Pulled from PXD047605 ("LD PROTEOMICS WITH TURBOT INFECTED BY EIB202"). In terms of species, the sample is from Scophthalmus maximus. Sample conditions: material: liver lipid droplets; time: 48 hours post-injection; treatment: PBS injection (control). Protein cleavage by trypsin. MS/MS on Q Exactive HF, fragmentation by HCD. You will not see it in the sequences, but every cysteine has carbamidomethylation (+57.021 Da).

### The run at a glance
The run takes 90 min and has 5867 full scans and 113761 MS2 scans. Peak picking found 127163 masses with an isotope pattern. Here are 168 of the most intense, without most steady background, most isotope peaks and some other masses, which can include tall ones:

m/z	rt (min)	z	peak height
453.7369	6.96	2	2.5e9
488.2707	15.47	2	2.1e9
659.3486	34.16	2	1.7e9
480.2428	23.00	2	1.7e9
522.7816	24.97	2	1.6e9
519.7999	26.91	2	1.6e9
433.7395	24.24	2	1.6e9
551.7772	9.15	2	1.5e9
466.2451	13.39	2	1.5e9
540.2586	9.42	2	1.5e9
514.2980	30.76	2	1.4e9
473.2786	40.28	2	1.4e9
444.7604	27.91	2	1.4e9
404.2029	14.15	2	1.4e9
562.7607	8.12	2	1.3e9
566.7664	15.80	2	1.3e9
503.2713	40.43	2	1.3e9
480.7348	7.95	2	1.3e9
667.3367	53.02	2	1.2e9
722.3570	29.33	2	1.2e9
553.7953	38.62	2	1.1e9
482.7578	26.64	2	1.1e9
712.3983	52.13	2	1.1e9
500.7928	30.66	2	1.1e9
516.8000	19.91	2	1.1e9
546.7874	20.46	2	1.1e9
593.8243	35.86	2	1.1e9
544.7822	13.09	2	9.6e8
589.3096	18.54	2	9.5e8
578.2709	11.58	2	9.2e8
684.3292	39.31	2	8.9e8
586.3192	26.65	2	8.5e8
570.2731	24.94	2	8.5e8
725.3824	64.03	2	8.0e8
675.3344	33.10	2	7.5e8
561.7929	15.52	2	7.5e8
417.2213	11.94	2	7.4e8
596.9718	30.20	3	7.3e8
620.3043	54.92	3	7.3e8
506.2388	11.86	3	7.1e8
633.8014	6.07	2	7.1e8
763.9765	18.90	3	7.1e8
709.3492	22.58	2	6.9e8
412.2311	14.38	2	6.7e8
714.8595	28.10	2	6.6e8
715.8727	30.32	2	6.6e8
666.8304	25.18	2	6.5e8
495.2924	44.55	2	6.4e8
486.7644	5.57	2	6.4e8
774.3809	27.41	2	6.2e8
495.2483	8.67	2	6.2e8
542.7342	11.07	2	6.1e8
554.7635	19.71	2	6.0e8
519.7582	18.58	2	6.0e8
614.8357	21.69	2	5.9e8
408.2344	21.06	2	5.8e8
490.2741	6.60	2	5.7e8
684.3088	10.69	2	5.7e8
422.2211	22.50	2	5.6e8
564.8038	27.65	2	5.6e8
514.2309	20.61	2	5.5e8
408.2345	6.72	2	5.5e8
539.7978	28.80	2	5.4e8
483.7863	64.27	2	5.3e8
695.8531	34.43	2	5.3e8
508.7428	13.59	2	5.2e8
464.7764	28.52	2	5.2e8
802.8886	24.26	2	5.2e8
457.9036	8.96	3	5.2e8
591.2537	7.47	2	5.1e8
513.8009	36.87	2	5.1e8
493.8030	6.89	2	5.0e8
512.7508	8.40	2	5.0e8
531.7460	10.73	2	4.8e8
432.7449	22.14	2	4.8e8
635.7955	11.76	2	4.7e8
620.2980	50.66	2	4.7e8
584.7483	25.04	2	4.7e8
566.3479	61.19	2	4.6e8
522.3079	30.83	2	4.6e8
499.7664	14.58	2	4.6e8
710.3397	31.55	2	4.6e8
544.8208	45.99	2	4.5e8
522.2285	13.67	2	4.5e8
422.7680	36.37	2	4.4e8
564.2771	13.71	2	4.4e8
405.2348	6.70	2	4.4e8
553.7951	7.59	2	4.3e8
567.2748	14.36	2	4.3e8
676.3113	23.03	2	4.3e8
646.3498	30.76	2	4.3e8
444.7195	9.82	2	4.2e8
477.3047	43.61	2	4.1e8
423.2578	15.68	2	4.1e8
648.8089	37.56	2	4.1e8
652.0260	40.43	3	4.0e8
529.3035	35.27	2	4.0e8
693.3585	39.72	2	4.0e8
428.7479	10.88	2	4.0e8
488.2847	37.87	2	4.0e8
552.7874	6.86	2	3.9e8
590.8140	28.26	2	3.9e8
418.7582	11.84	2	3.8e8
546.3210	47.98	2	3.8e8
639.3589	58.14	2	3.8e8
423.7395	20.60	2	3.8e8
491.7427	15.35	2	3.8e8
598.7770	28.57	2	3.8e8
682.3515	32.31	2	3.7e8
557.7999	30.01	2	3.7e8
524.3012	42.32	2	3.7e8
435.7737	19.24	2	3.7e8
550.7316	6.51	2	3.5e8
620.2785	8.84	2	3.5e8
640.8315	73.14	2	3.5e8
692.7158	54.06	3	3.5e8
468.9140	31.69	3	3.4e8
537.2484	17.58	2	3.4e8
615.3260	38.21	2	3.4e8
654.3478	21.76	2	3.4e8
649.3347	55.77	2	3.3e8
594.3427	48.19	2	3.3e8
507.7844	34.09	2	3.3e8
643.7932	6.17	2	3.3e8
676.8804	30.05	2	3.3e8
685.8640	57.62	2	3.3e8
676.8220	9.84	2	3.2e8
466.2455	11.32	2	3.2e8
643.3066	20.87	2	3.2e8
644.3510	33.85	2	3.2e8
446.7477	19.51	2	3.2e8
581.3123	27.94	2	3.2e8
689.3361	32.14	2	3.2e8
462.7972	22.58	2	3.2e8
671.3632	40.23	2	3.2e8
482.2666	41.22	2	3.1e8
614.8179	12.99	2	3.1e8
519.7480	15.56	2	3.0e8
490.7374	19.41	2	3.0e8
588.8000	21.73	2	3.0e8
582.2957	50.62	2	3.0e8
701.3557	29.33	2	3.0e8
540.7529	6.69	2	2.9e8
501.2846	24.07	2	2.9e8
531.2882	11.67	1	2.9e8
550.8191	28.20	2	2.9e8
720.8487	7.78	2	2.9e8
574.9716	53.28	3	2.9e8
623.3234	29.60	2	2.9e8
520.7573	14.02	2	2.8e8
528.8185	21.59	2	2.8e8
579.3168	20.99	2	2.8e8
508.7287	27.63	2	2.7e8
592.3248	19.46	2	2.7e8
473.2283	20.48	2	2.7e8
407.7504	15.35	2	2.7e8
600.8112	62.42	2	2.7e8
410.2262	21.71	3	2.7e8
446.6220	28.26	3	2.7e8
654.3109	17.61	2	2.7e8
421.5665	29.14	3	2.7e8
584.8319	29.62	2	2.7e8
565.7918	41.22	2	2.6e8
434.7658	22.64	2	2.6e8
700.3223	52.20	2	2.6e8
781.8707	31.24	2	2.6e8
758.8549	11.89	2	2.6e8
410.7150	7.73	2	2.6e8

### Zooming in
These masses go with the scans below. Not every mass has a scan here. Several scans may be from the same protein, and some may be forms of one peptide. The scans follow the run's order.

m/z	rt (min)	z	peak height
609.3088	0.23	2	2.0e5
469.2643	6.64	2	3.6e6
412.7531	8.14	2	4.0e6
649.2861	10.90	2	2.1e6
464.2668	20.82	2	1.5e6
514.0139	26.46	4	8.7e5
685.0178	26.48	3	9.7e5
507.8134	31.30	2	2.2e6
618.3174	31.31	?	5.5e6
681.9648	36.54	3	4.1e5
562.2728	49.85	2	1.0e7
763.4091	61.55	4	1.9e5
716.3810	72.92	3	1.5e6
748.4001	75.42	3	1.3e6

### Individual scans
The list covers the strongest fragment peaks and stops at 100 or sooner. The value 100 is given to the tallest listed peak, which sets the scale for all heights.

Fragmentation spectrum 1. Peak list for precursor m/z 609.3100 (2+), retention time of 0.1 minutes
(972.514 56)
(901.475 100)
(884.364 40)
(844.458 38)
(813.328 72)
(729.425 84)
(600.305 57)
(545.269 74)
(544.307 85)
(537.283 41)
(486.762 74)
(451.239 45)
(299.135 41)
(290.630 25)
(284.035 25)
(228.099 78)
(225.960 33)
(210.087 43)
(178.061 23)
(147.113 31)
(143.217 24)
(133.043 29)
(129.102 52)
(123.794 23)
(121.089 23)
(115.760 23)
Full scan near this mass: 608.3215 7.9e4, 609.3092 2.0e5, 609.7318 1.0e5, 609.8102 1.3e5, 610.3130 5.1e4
Explained peaks:
147.11,y1+ +K
544.31,y6+
729.43,y8+ +GK
844.46,y9+ +D
901.48,y10+ +G
451.24,y10++
972.51,y11+ +A
486.76,y11++
537.28,y12++ +T
129.10,y1-H2O+
228.10,b3-H2O+
299.14,b4-H2O+
600.31,precursor-H2O++
Possible peptides:
1. GSTAGDGKPAASAK (99%)
From: Dynactin 2 (p50) (DCTN2, A0A8D3AME5)

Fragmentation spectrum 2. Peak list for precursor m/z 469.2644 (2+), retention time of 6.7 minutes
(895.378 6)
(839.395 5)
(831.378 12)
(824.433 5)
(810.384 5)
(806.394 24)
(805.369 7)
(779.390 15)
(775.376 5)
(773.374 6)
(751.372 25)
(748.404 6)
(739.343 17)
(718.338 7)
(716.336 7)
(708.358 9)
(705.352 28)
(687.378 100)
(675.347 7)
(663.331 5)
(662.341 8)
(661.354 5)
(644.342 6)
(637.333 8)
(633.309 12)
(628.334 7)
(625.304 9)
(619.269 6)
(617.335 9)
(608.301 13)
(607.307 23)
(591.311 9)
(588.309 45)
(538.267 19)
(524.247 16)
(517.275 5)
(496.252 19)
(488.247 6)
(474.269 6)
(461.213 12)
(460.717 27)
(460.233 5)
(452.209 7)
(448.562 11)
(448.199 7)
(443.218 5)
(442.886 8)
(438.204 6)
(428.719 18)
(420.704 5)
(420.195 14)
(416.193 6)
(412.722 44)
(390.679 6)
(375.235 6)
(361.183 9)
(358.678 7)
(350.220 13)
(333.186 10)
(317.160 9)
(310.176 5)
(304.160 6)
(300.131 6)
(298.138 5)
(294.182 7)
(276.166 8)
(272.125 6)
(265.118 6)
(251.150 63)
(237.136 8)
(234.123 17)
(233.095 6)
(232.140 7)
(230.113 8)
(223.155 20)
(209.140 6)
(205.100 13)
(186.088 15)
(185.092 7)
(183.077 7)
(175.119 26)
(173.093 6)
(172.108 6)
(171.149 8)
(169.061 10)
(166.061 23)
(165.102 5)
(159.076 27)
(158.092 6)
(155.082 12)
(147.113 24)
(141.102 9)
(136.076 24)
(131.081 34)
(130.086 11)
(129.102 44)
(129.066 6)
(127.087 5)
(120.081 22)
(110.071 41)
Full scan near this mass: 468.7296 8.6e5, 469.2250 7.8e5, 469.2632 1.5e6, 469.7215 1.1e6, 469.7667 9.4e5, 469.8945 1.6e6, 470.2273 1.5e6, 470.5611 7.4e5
Explained peaks:
175.12,y1+ +R
304.16,y2+ +E
517.28,y4+ +NV
588.31,y5+ +A
687.38,y6+ +V
824.43,y7+ +H
412.72,y7++
251.15,b2+ +LH
350.22,b3+ +V
158.09,y1-NH3+
617.34,b6-NH3+
223.16,a2+
110.07,H immonium
Possible peptides:
1. LHVANVER (99%)
From: Putative RNA-binding protein 4B-like (SMAX5B_004352, A0A2U9BA16)
Probable second peptide in the scan: SAATPAEYK, 2+, precursor 469.23. Ions: y1+ 147.11, b2+ 159.08, b3+ 230.11, y2+ 310.18, y5+ 607.31, y6+ 708.36, y7+ 779.39

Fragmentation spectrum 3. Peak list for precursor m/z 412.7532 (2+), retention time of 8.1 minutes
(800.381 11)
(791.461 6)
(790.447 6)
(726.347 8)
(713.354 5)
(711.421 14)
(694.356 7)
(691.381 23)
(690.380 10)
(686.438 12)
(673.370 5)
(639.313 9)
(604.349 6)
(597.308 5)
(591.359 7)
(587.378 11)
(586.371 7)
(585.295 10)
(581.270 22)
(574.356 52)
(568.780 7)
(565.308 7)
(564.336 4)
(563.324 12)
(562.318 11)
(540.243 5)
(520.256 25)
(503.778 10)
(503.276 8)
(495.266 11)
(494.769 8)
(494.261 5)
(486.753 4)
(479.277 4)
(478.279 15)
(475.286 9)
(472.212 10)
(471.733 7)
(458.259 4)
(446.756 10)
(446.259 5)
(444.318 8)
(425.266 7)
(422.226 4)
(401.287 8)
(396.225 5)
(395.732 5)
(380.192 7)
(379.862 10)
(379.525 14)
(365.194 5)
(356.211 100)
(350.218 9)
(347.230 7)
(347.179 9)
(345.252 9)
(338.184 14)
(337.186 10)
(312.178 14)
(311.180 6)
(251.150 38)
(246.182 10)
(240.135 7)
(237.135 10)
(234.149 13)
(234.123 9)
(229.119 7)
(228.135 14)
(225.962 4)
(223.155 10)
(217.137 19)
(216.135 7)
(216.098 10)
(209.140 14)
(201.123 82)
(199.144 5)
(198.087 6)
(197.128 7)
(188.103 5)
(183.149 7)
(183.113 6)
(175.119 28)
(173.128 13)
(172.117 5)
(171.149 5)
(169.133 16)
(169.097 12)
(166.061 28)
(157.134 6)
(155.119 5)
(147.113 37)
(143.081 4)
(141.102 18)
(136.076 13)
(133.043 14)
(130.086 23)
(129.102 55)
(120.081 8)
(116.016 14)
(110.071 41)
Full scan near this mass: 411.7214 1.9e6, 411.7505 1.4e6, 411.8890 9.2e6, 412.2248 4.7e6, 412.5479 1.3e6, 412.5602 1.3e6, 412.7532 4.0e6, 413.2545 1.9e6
Explained peaks:
147.11,y1+ +K
234.15,y2+ +S
347.23,y3+ +I
475.29,y4+ +Q
574.36,y5+ +V
711.42,y6+ +H
356.21,y6++
251.15,b2+ +IH
350.22,b3+ +V
478.28,b4+ +Q
591.36,b5+ +I
129.10,y1-H2O+
130.09,y1-NH3+
216.14,y2-H2O+
458.26,y4-NH3+
223.16,a2+
365.19,internal HVQ
110.07,H immonium
Possible peptides:
1. IHVQISK (90%)
2. LHNLISK (10%)
More than one sequence is compatible with the scan.
From: Putative RNA-binding protein 4B-like (SMAX5B_004352, A0A2U9BA16)

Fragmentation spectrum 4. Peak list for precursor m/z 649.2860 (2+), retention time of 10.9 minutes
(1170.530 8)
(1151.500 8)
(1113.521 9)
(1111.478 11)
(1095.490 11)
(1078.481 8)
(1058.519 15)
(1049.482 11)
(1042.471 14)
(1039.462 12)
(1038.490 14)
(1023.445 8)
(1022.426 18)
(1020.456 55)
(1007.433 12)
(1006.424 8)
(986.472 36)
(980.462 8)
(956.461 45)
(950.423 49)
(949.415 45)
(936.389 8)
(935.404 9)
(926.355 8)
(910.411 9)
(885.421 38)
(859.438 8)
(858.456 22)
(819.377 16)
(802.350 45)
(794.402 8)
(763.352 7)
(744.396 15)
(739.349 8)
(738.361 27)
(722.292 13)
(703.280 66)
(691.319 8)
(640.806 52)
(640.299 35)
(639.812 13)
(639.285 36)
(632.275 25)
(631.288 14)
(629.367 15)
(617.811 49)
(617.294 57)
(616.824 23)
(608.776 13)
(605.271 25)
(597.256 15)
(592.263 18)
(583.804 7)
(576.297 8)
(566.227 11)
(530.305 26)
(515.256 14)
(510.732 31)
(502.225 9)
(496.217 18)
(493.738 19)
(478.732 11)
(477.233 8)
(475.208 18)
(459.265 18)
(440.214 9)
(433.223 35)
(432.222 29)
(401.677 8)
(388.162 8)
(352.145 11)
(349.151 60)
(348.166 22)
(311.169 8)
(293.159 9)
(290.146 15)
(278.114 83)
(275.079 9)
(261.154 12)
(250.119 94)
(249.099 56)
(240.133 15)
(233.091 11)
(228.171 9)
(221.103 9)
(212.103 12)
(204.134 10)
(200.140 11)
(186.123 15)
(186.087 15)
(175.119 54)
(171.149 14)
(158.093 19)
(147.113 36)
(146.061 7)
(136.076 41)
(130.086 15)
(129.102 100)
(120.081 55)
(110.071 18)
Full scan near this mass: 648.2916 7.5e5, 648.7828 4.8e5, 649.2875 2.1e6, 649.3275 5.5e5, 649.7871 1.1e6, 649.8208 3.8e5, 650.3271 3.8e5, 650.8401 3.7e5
Explained peaks:
175.12,y1+ +R
290.15,y2+ +D
566.23,y4+ +M[Oxidation]E
703.28,y5+ +H
352.15,y5++
802.35,y6+ +V
401.68,y6++
949.42,y7+ +F
475.21,y7++
1020.46,y8+ +A
510.73,y8++
592.26,y9++ +Y
278.11,b2+ +NY
349.15,b3+ +A
496.22,b4+ +F
158.09,y1-NH3+
639.29,y5-CH4SO+
885.42,y7-CH4SO+
956.46,y8-CH4SO+
478.73,y8-CH4SO++
502.23,y8-NH3++
250.12,a2+
110.07,H immonium
120.08,F immonium
136.08,Y immonium
950.42,y7+ isotope
Possible peptides:
1. NYAFVHM[Oxidation]EDR (99%)
From: Putative RNA-binding protein 4B-like (SMAX5B_004352, A0A2U9BA16)

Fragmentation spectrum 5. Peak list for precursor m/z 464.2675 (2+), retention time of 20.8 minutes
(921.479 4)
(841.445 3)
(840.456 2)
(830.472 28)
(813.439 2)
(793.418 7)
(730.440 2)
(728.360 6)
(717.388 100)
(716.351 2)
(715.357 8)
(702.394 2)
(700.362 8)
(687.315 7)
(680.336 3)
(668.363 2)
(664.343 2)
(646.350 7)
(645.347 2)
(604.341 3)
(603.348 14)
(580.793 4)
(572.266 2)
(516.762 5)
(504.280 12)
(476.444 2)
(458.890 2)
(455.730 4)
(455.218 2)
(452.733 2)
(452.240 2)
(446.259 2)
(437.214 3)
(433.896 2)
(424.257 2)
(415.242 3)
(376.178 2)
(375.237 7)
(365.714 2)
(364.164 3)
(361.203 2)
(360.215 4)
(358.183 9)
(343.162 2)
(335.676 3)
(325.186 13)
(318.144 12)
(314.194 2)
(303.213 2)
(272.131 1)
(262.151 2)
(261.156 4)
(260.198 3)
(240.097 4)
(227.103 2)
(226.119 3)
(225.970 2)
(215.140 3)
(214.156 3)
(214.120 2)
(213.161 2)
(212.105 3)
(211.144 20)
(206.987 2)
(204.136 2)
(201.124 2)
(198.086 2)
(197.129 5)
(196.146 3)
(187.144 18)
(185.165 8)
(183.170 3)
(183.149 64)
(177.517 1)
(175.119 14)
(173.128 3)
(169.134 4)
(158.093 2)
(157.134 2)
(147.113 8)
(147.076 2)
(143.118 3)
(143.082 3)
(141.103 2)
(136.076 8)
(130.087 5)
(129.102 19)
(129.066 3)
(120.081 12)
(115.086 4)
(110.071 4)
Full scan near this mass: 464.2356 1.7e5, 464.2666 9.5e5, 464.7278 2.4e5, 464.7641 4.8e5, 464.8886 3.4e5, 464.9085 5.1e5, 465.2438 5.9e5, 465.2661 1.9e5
Explained peaks:
175.12,y1+ +R
262.15,y2+ +S
375.24,y3+ +L
504.28,y4+ +E
603.35,y5+ +V
717.39,y6+ +N
830.47,y7+ +I
211.14,b2+ +PI
325.19,b3+ +N
424.26,b4+ +V
158.09,y1-NH3+
700.36,y6-NH3+
813.44,y7-NH3+
183.15,a2+
173.13,internal LS-CO
201.12,internal LS
214.12,internal NV
343.16,internal NVE
Possible peptides:
1. PINVELSR (99%)
From: Putative RNA-binding protein 4B-like (SMAX5B_004352, A0A2U9BA16)

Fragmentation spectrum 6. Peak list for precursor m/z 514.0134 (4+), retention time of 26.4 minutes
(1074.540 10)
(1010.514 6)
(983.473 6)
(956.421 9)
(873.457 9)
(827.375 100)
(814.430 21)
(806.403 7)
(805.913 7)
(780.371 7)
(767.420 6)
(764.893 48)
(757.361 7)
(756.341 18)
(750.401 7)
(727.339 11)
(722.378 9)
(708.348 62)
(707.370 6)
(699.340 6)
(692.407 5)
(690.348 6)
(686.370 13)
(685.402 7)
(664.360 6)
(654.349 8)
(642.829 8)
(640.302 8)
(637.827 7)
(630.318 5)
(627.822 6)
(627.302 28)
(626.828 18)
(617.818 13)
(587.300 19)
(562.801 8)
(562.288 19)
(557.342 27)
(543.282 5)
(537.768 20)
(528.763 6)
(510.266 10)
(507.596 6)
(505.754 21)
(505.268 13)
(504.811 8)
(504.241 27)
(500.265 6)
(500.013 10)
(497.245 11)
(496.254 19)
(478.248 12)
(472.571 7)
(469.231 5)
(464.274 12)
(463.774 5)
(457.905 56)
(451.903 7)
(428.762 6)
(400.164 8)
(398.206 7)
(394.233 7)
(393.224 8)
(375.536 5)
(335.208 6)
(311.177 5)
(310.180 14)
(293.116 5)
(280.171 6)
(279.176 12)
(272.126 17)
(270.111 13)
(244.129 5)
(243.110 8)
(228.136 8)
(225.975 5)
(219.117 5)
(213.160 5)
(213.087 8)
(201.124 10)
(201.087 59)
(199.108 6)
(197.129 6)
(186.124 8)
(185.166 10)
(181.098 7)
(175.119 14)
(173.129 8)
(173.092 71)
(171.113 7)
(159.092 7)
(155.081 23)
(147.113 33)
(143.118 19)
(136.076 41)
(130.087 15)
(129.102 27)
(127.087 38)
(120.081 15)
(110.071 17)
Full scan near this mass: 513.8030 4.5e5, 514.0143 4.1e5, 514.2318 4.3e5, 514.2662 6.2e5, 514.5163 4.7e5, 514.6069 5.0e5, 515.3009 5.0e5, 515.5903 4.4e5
Explained peaks:
147.11,y1+ +K
630.32,y5+
873.46,y7+ +SR
1010.51,y8+ +H
505.75,y8++
562.29,y9++ +L
626.83,y10++ +E
708.35,y11++ +Y
472.57,y11+++
764.89,y12++ +L
510.27,y12+++
814.43,y13++ +V
543.28,y13+++
155.08,b2+ +GP
270.11,b3+ +D
507.60,b14+++
129.10,y1-H2O+
130.09,y1-NH3+
497.25,y8-NH3++
617.82,y10-H2O++
699.34,y11-H2O++
805.91,y13-NH3++
127.09,a2+
505.27,internal VLYE
110.07,H immonium
136.08,Y immonium
Possible peptides:
1. GPDGVVLYELHSRPEQEK (99%)
From: Dynactin 2 (p50) (DCTN2, A0A8D3AME5)
Probable second peptide in the scan: AEAEMWYK, 2+, precursor 514.23. Ions: b2+ 201.09, b3+ 272.13, y2+ 310.18, y3+ 496.25, y4+ 627.30, y5+ 756.34, y6+ 827.38, y7+ 956.42

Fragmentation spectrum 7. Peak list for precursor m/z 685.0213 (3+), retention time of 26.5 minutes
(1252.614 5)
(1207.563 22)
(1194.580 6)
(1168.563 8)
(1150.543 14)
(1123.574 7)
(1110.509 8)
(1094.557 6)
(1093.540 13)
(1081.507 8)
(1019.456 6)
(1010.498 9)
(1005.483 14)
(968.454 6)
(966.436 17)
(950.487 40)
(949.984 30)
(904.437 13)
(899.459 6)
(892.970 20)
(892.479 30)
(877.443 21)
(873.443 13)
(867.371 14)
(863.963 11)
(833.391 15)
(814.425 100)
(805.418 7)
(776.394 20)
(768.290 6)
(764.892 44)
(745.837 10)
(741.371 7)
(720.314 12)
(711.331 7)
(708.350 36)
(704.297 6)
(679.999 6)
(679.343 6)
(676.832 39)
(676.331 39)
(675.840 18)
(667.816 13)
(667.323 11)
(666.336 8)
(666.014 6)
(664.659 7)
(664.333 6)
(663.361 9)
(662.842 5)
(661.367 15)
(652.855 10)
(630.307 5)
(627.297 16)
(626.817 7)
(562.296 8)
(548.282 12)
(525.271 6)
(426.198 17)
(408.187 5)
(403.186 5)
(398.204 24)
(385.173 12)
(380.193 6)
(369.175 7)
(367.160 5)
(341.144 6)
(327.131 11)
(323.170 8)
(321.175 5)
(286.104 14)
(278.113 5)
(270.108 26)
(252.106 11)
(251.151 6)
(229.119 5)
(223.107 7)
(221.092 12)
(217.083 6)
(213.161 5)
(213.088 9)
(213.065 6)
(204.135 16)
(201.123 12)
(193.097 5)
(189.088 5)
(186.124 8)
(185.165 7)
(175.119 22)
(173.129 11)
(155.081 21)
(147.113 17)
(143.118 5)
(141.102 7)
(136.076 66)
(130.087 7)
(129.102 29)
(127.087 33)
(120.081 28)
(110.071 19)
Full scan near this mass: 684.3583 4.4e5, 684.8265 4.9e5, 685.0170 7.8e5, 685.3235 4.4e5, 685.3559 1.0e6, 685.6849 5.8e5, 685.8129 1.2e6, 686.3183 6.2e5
The same neutral mass as scan 6, at another charge and at about the same time. The peaks in common include that scan's y5+, y7+, y8+, y9++, y10++, y11++, y12++ and y13++.
Explained peaks:
147.11,y1+ +K
630.31,y5+
873.44,y7+ +SR
1010.50,y8+ +H
1123.57,y9+ +L
562.30,y9++
626.82,y10++ +E
708.35,y11++ +Y
764.89,y12++ +L
814.43,y13++ +V
863.96,y14++ +V
892.48,y15++ +G
949.98,y16++ +D
155.08,b2+ +GP
270.11,b3+ +D
327.13,b4+ +G
426.20,b5+ +V
525.27,b6+ +V
129.10,y1-H2O+
130.09,y1-NH3+
805.42,y13-H2O++
408.19,b5-H2O+
127.09,a2+
398.20,a5+
679.34,precursor-NH3+++
369.18,internal PDGV
380.19,internal ELH
110.07,H immonium
136.08,Y immonium
950.49,y16++ isotope
Possible peptides:
1. GPDGVVLYELHSRPEQEK (90%)
From: Dynactin 2 (p50) (DCTN2, A0A8D3AME5)

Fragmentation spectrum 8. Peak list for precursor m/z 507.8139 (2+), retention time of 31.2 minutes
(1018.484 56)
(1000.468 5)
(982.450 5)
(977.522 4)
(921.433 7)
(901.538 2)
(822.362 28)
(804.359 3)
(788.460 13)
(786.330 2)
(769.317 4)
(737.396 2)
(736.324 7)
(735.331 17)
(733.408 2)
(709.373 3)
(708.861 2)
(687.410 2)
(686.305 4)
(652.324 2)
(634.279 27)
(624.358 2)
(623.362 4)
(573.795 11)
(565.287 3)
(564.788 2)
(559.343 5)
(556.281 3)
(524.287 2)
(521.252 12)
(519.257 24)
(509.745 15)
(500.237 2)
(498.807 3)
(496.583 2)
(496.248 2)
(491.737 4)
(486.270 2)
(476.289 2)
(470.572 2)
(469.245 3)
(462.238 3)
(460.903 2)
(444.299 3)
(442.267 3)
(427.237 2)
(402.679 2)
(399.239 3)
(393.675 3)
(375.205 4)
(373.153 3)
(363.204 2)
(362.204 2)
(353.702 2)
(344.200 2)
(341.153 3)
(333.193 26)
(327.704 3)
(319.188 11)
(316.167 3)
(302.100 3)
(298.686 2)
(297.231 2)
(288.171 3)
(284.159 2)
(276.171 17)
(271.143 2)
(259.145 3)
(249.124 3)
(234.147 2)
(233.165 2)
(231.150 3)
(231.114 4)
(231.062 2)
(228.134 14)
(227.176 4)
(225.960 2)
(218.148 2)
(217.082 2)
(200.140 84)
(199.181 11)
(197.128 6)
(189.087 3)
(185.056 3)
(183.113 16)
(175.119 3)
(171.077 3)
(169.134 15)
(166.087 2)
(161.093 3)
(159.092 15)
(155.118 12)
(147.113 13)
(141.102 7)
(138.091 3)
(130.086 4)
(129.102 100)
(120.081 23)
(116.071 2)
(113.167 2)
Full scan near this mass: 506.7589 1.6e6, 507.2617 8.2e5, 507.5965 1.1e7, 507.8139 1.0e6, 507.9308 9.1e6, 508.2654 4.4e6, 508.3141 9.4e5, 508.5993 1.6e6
Explained peaks:
147.11,y1+ +K
218.15,y2+ +A
559.34,y5+ +LEV
687.41,y6+ +Q
344.20,y6++
788.46,y7+ +T
901.54,y8+ +L
227.18,b2+ +LL
129.10,y1-H2O+
130.09,y1-NH3+
200.14,y2-H2O+
442.27,y8-H2O++
199.18,a2+
498.81,precursor-H2O++
Possible peptides:
1. LLTQLEVAK (85%)
From: Dynactin 2 (p50) (DCTN2, A0A8D3AME5)
Probable second peptide in the scan: NLFKPVSTDGEWK, 3+, precursor 507.60. Ions: b2+ 228.13, y2+ 333.19, b3+ 375.21, y3+ 462.24, y4+ 519.26, y6+ 735.33, y7+ 822.36, y8+ 921.43, y9+ 1018.48

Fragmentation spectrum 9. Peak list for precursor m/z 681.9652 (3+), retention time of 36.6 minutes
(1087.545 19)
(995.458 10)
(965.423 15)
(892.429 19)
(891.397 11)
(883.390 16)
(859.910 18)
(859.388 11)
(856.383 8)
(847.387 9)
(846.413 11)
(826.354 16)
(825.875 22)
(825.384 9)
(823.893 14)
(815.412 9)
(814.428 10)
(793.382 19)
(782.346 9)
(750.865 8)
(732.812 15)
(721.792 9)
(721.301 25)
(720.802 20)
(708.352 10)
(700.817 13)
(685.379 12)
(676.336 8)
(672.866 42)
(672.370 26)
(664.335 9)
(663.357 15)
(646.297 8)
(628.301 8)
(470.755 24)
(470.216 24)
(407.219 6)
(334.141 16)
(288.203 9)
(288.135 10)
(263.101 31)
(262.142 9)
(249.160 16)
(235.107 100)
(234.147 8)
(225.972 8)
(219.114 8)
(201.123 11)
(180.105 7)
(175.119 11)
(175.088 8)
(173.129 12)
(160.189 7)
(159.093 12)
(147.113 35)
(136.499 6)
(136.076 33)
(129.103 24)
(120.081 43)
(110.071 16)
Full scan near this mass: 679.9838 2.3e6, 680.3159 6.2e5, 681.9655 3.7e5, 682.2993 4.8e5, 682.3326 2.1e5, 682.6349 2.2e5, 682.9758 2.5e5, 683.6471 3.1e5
Explained peaks:
147.11,y1+ +K
664.34,y6+
793.38,y7+ +E
732.81,y13++
782.35,y14++ +V
891.40,y16++ +AF
263.10,b2+ +DF
334.14,b3+ +A
129.10,y1-H2O+
700.82,y13-CH4SO++
235.11,a2+
110.07,H immonium
120.08,F immonium
Possible peptides:
1. DFAFVHM[Oxidation]ANSDEAM[Oxidation]DAIK (90%)
From: Putative RNA-binding protein 4B-like (SMAX5B_004352, A0A2U9BA16)

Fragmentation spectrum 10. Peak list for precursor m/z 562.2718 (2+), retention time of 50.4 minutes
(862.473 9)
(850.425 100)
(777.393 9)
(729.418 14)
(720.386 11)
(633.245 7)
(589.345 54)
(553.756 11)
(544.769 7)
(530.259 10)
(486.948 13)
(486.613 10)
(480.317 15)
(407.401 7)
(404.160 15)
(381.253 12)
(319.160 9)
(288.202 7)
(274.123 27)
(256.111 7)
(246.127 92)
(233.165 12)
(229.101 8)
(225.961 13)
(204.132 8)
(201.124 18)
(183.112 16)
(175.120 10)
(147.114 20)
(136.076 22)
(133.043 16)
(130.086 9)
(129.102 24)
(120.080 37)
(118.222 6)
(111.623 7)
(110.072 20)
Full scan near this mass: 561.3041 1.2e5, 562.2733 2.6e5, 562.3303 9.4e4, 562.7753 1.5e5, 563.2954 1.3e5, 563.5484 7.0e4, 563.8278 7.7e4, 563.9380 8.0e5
Explained peaks: none made
Possible peptides: not identified

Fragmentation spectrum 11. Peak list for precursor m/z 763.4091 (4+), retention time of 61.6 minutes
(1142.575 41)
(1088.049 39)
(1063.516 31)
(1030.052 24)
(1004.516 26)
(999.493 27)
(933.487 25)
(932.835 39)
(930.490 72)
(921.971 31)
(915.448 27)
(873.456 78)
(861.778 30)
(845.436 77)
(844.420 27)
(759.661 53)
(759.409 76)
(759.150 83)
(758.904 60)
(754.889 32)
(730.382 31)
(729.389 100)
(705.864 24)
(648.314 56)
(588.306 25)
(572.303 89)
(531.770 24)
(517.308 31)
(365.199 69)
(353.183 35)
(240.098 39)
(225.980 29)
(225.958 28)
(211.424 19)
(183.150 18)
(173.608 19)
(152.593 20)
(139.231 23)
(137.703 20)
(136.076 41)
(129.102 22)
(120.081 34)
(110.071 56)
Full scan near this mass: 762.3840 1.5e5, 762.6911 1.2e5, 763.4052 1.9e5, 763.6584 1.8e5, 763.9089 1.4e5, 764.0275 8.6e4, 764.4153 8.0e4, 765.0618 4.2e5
Explained peaks:
517.31,y5+
729.39,y7+ +PD
365.20,y7++
844.42,y8+ +D
915.45,y9+ +A
1142.58,y11+ +NL
873.46,y17++
1030.05,y20++ +SLL
845.44,b24+++
240.10,b2-NH3+
353.18,b3-NH3+
531.77,b10-NH3++
588.31,b11-NH3++
758.90,precursor-H2O++++
759.15,precursor-NH3++++
110.07,H immonium
Possible peptides:
1. QQLVSAHLDSLLGPQAHINLADPDGALTR (90%)
From: Dynactin 2 (p50) (DCTN2, A0A8D3AME5)

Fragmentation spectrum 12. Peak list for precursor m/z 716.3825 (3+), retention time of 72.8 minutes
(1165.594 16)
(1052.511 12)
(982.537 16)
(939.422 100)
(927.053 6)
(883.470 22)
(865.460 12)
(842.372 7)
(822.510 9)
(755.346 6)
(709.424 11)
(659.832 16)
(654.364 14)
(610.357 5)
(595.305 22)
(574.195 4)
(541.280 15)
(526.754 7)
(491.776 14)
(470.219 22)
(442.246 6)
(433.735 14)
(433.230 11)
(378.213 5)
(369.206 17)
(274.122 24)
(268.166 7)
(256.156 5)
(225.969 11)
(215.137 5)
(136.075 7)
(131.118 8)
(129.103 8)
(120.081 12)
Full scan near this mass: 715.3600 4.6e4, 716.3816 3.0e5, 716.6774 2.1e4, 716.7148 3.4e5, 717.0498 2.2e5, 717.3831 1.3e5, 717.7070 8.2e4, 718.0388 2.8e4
Explained peaks:
595.31,y5+
755.35,y6+ +C
842.37,y7+ +S
939.42,y8+ +P
470.22,y8++
1052.51,y9+ +L
526.75,y9++
1165.59,y10+ +L
274.12,b2+ +IC
541.28,b5+ +PAV
654.36,b6+ +L
883.47,b8+ +TQ
982.54,b9+ +V
129.10,y1-H2O+
865.46,b8-H2O+
215.14,internal LT
268.17,internal PAV
610.36,internal PAVLTQ
136.08,Y immonium
Possible peptides:
1. ICPAVLTQVLLPSCPYTSK (99%)
From: Solute carrier family 39 member 8 (SLC39A8, A0A8D3A7B9)

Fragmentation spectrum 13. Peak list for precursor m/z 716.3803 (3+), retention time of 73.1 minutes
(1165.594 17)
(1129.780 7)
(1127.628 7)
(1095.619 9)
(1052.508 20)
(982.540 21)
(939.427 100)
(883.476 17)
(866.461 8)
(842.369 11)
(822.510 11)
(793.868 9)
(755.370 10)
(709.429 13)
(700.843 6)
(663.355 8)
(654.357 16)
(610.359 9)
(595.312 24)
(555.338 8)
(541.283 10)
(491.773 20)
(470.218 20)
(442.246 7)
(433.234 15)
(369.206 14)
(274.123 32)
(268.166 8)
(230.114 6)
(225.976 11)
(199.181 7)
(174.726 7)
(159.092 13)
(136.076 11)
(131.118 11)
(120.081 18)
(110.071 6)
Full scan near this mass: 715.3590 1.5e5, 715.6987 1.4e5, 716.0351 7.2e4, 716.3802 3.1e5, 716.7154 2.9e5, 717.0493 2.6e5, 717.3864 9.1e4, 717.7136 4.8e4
Same precursor as scan 12 and at about the same time. The peaks in common include scan 12's b8+, b9+, y5+, y7+, y8+, y8++, y9+ and y10+.
Explained peaks:
595.31,y5+
842.37,y7+ +SC
939.43,y8+ +P
470.22,y8++
1052.51,y9+ +L
1165.59,y10+ +L
274.12,b2+ +IC
541.28,b5+ +PAV
654.36,b6+ +L
883.48,b8+ +TQ
982.54,b9+ +V
1095.62,b10+ +L
159.09,y3-H2O++
866.46,b8-NH3+
230.11,internal TQ
268.17,internal PAV
610.36,internal PAVLTQ
136.08,Y immonium
Possible peptides:
1. ICPAVLTQVLLPSCPYTSK (99%)
From: Solute carrier family 39 member 8 (SLC39A8, A0A8D3A7B9)

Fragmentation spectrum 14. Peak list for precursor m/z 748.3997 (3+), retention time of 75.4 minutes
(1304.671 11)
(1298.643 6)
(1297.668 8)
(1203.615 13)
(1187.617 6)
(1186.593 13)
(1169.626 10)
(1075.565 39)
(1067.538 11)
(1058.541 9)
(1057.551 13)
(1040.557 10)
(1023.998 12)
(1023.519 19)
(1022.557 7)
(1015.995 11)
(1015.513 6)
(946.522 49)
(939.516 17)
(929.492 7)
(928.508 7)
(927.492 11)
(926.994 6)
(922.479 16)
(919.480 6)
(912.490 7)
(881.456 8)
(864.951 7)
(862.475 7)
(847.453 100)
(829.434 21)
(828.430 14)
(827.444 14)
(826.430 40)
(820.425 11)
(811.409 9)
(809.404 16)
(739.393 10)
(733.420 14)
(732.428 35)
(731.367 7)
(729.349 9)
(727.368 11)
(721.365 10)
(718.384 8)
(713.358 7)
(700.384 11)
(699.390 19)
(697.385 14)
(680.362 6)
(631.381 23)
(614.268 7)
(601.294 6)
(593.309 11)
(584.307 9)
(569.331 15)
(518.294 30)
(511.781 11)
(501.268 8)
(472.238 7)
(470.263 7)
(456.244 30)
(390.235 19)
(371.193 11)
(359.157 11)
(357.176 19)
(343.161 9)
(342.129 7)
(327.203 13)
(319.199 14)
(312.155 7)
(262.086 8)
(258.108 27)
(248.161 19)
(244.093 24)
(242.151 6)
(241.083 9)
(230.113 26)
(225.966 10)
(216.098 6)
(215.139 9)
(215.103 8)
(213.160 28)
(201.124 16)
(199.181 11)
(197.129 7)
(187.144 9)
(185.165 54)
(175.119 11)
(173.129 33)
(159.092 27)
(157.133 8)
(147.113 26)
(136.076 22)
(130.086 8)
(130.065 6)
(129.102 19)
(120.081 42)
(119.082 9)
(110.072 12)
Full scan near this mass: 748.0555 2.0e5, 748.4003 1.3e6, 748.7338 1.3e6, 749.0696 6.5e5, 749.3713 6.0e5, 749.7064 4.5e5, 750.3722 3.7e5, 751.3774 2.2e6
Explained peaks:
147.11,y1+ +K
248.16,y2+ +T
319.20,y3+ +A
390.24,y4+ +A
518.29,y5+ +Q
631.38,y6+ +I
732.43,y7+ +T
847.45,y8+ +D
946.52,y9+ +V
1075.57,y10+ +E
1203.62,y11+ +Q
1304.67,y12+ +T
213.16,b2+ +LV
327.20,b3+ +N
456.24,b4+ +E
569.33,b5+ +I
697.39,b6+ +Q
826.43,b7+ +E
939.52,b8+ +L
1040.56,b9+ +T
1297.67,b11+ +QE
129.10,y1-H2O+
130.09,y1-NH3+
501.27,y5-NH3+
829.43,y8-H2O+
928.51,y9-H2O+
929.49,y9-NH3+
1057.55,y10-H2O+
1058.54,y10-NH3+
1186.59,y11-NH3+
593.31,y11-H2O++
700.38,y13-H2O++
680.36,b6-NH3+
809.40,b7-NH3+
922.48,b8-NH3+
1022.56,b9-H2O+
185.17,a2+
187.14,internal LT-CO
197.13,internal LT-H2O
215.10,internal VD
215.14,internal LT
216.10,internal NE-CO
230.11,internal TQ
242.15,internal IQ
244.09,internal NE
258.11,internal QE
343.16,internal VNE
357.18,internal NEI
359.16,internal TQE
371.19,internal EIQ
472.24,internal QELT
Possible peptides:
1. LVNEIQELTQEVDTIQAATK (99%)
From: Dynactin 2 (p50) (DCTN2, A0A8D3AME5)

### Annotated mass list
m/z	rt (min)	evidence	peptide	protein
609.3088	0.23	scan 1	GSTAGDGKPAASAK	DCTN2
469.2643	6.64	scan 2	LHVANVER	Putative RNA-binding protein 4B-like (A0A2U9BA16)
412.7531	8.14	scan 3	IHVQISK	Putative RNA-binding protein 4B-like (A0A2U9BA16)
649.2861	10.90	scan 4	NYAFVHM[Oxidation]EDR	Putative RNA-binding protein 4B-like (A0A2U9BA16)
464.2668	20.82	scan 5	PINVELSR	Putative RNA-binding protein 4B-like (A0A2U9BA16)
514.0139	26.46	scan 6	GPDGVVLYELHSRPEQEK	DCTN2
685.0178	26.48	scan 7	GPDGVVLYELHSRPEQEK	DCTN2
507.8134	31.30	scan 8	LLTQLEVAK	DCTN2
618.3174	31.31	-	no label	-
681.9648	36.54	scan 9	DFAFVHM[Oxidation]ANSDEAM[Oxidation]DAIK	Putative RNA-binding protein 4B-like (A0A2U9BA16)
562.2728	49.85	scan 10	no label	-
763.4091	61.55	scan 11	QQLVSAHLDSLLGPQAHINLADPDGALTR	DCTN2
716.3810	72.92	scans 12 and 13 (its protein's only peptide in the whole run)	ICPAVLTQVLLPSCPYTSK	SLC39A8 (rests on one peptide)
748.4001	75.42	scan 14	LVNEIQELTQEVDTIQAATK	DCTN2

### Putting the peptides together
- Scans 1, 6, 7, 8, 11 and 14: 5 peptides of Dynactin 2 (p50) (DCTN2, A0A8D3AME5). These scans cover residues 106-125, 147-175, 177-185 and 189-220 of its 411 residues.
- Scans 2, 3, 4, 5 and 9: 5 peptides of Putative RNA-binding protein 4B-like (SMAX5B_004352, A0A2U9BA16). These scans cover residues 36-45, 64-71, 80-87, 111-128 and 140-146 of its 342 residues.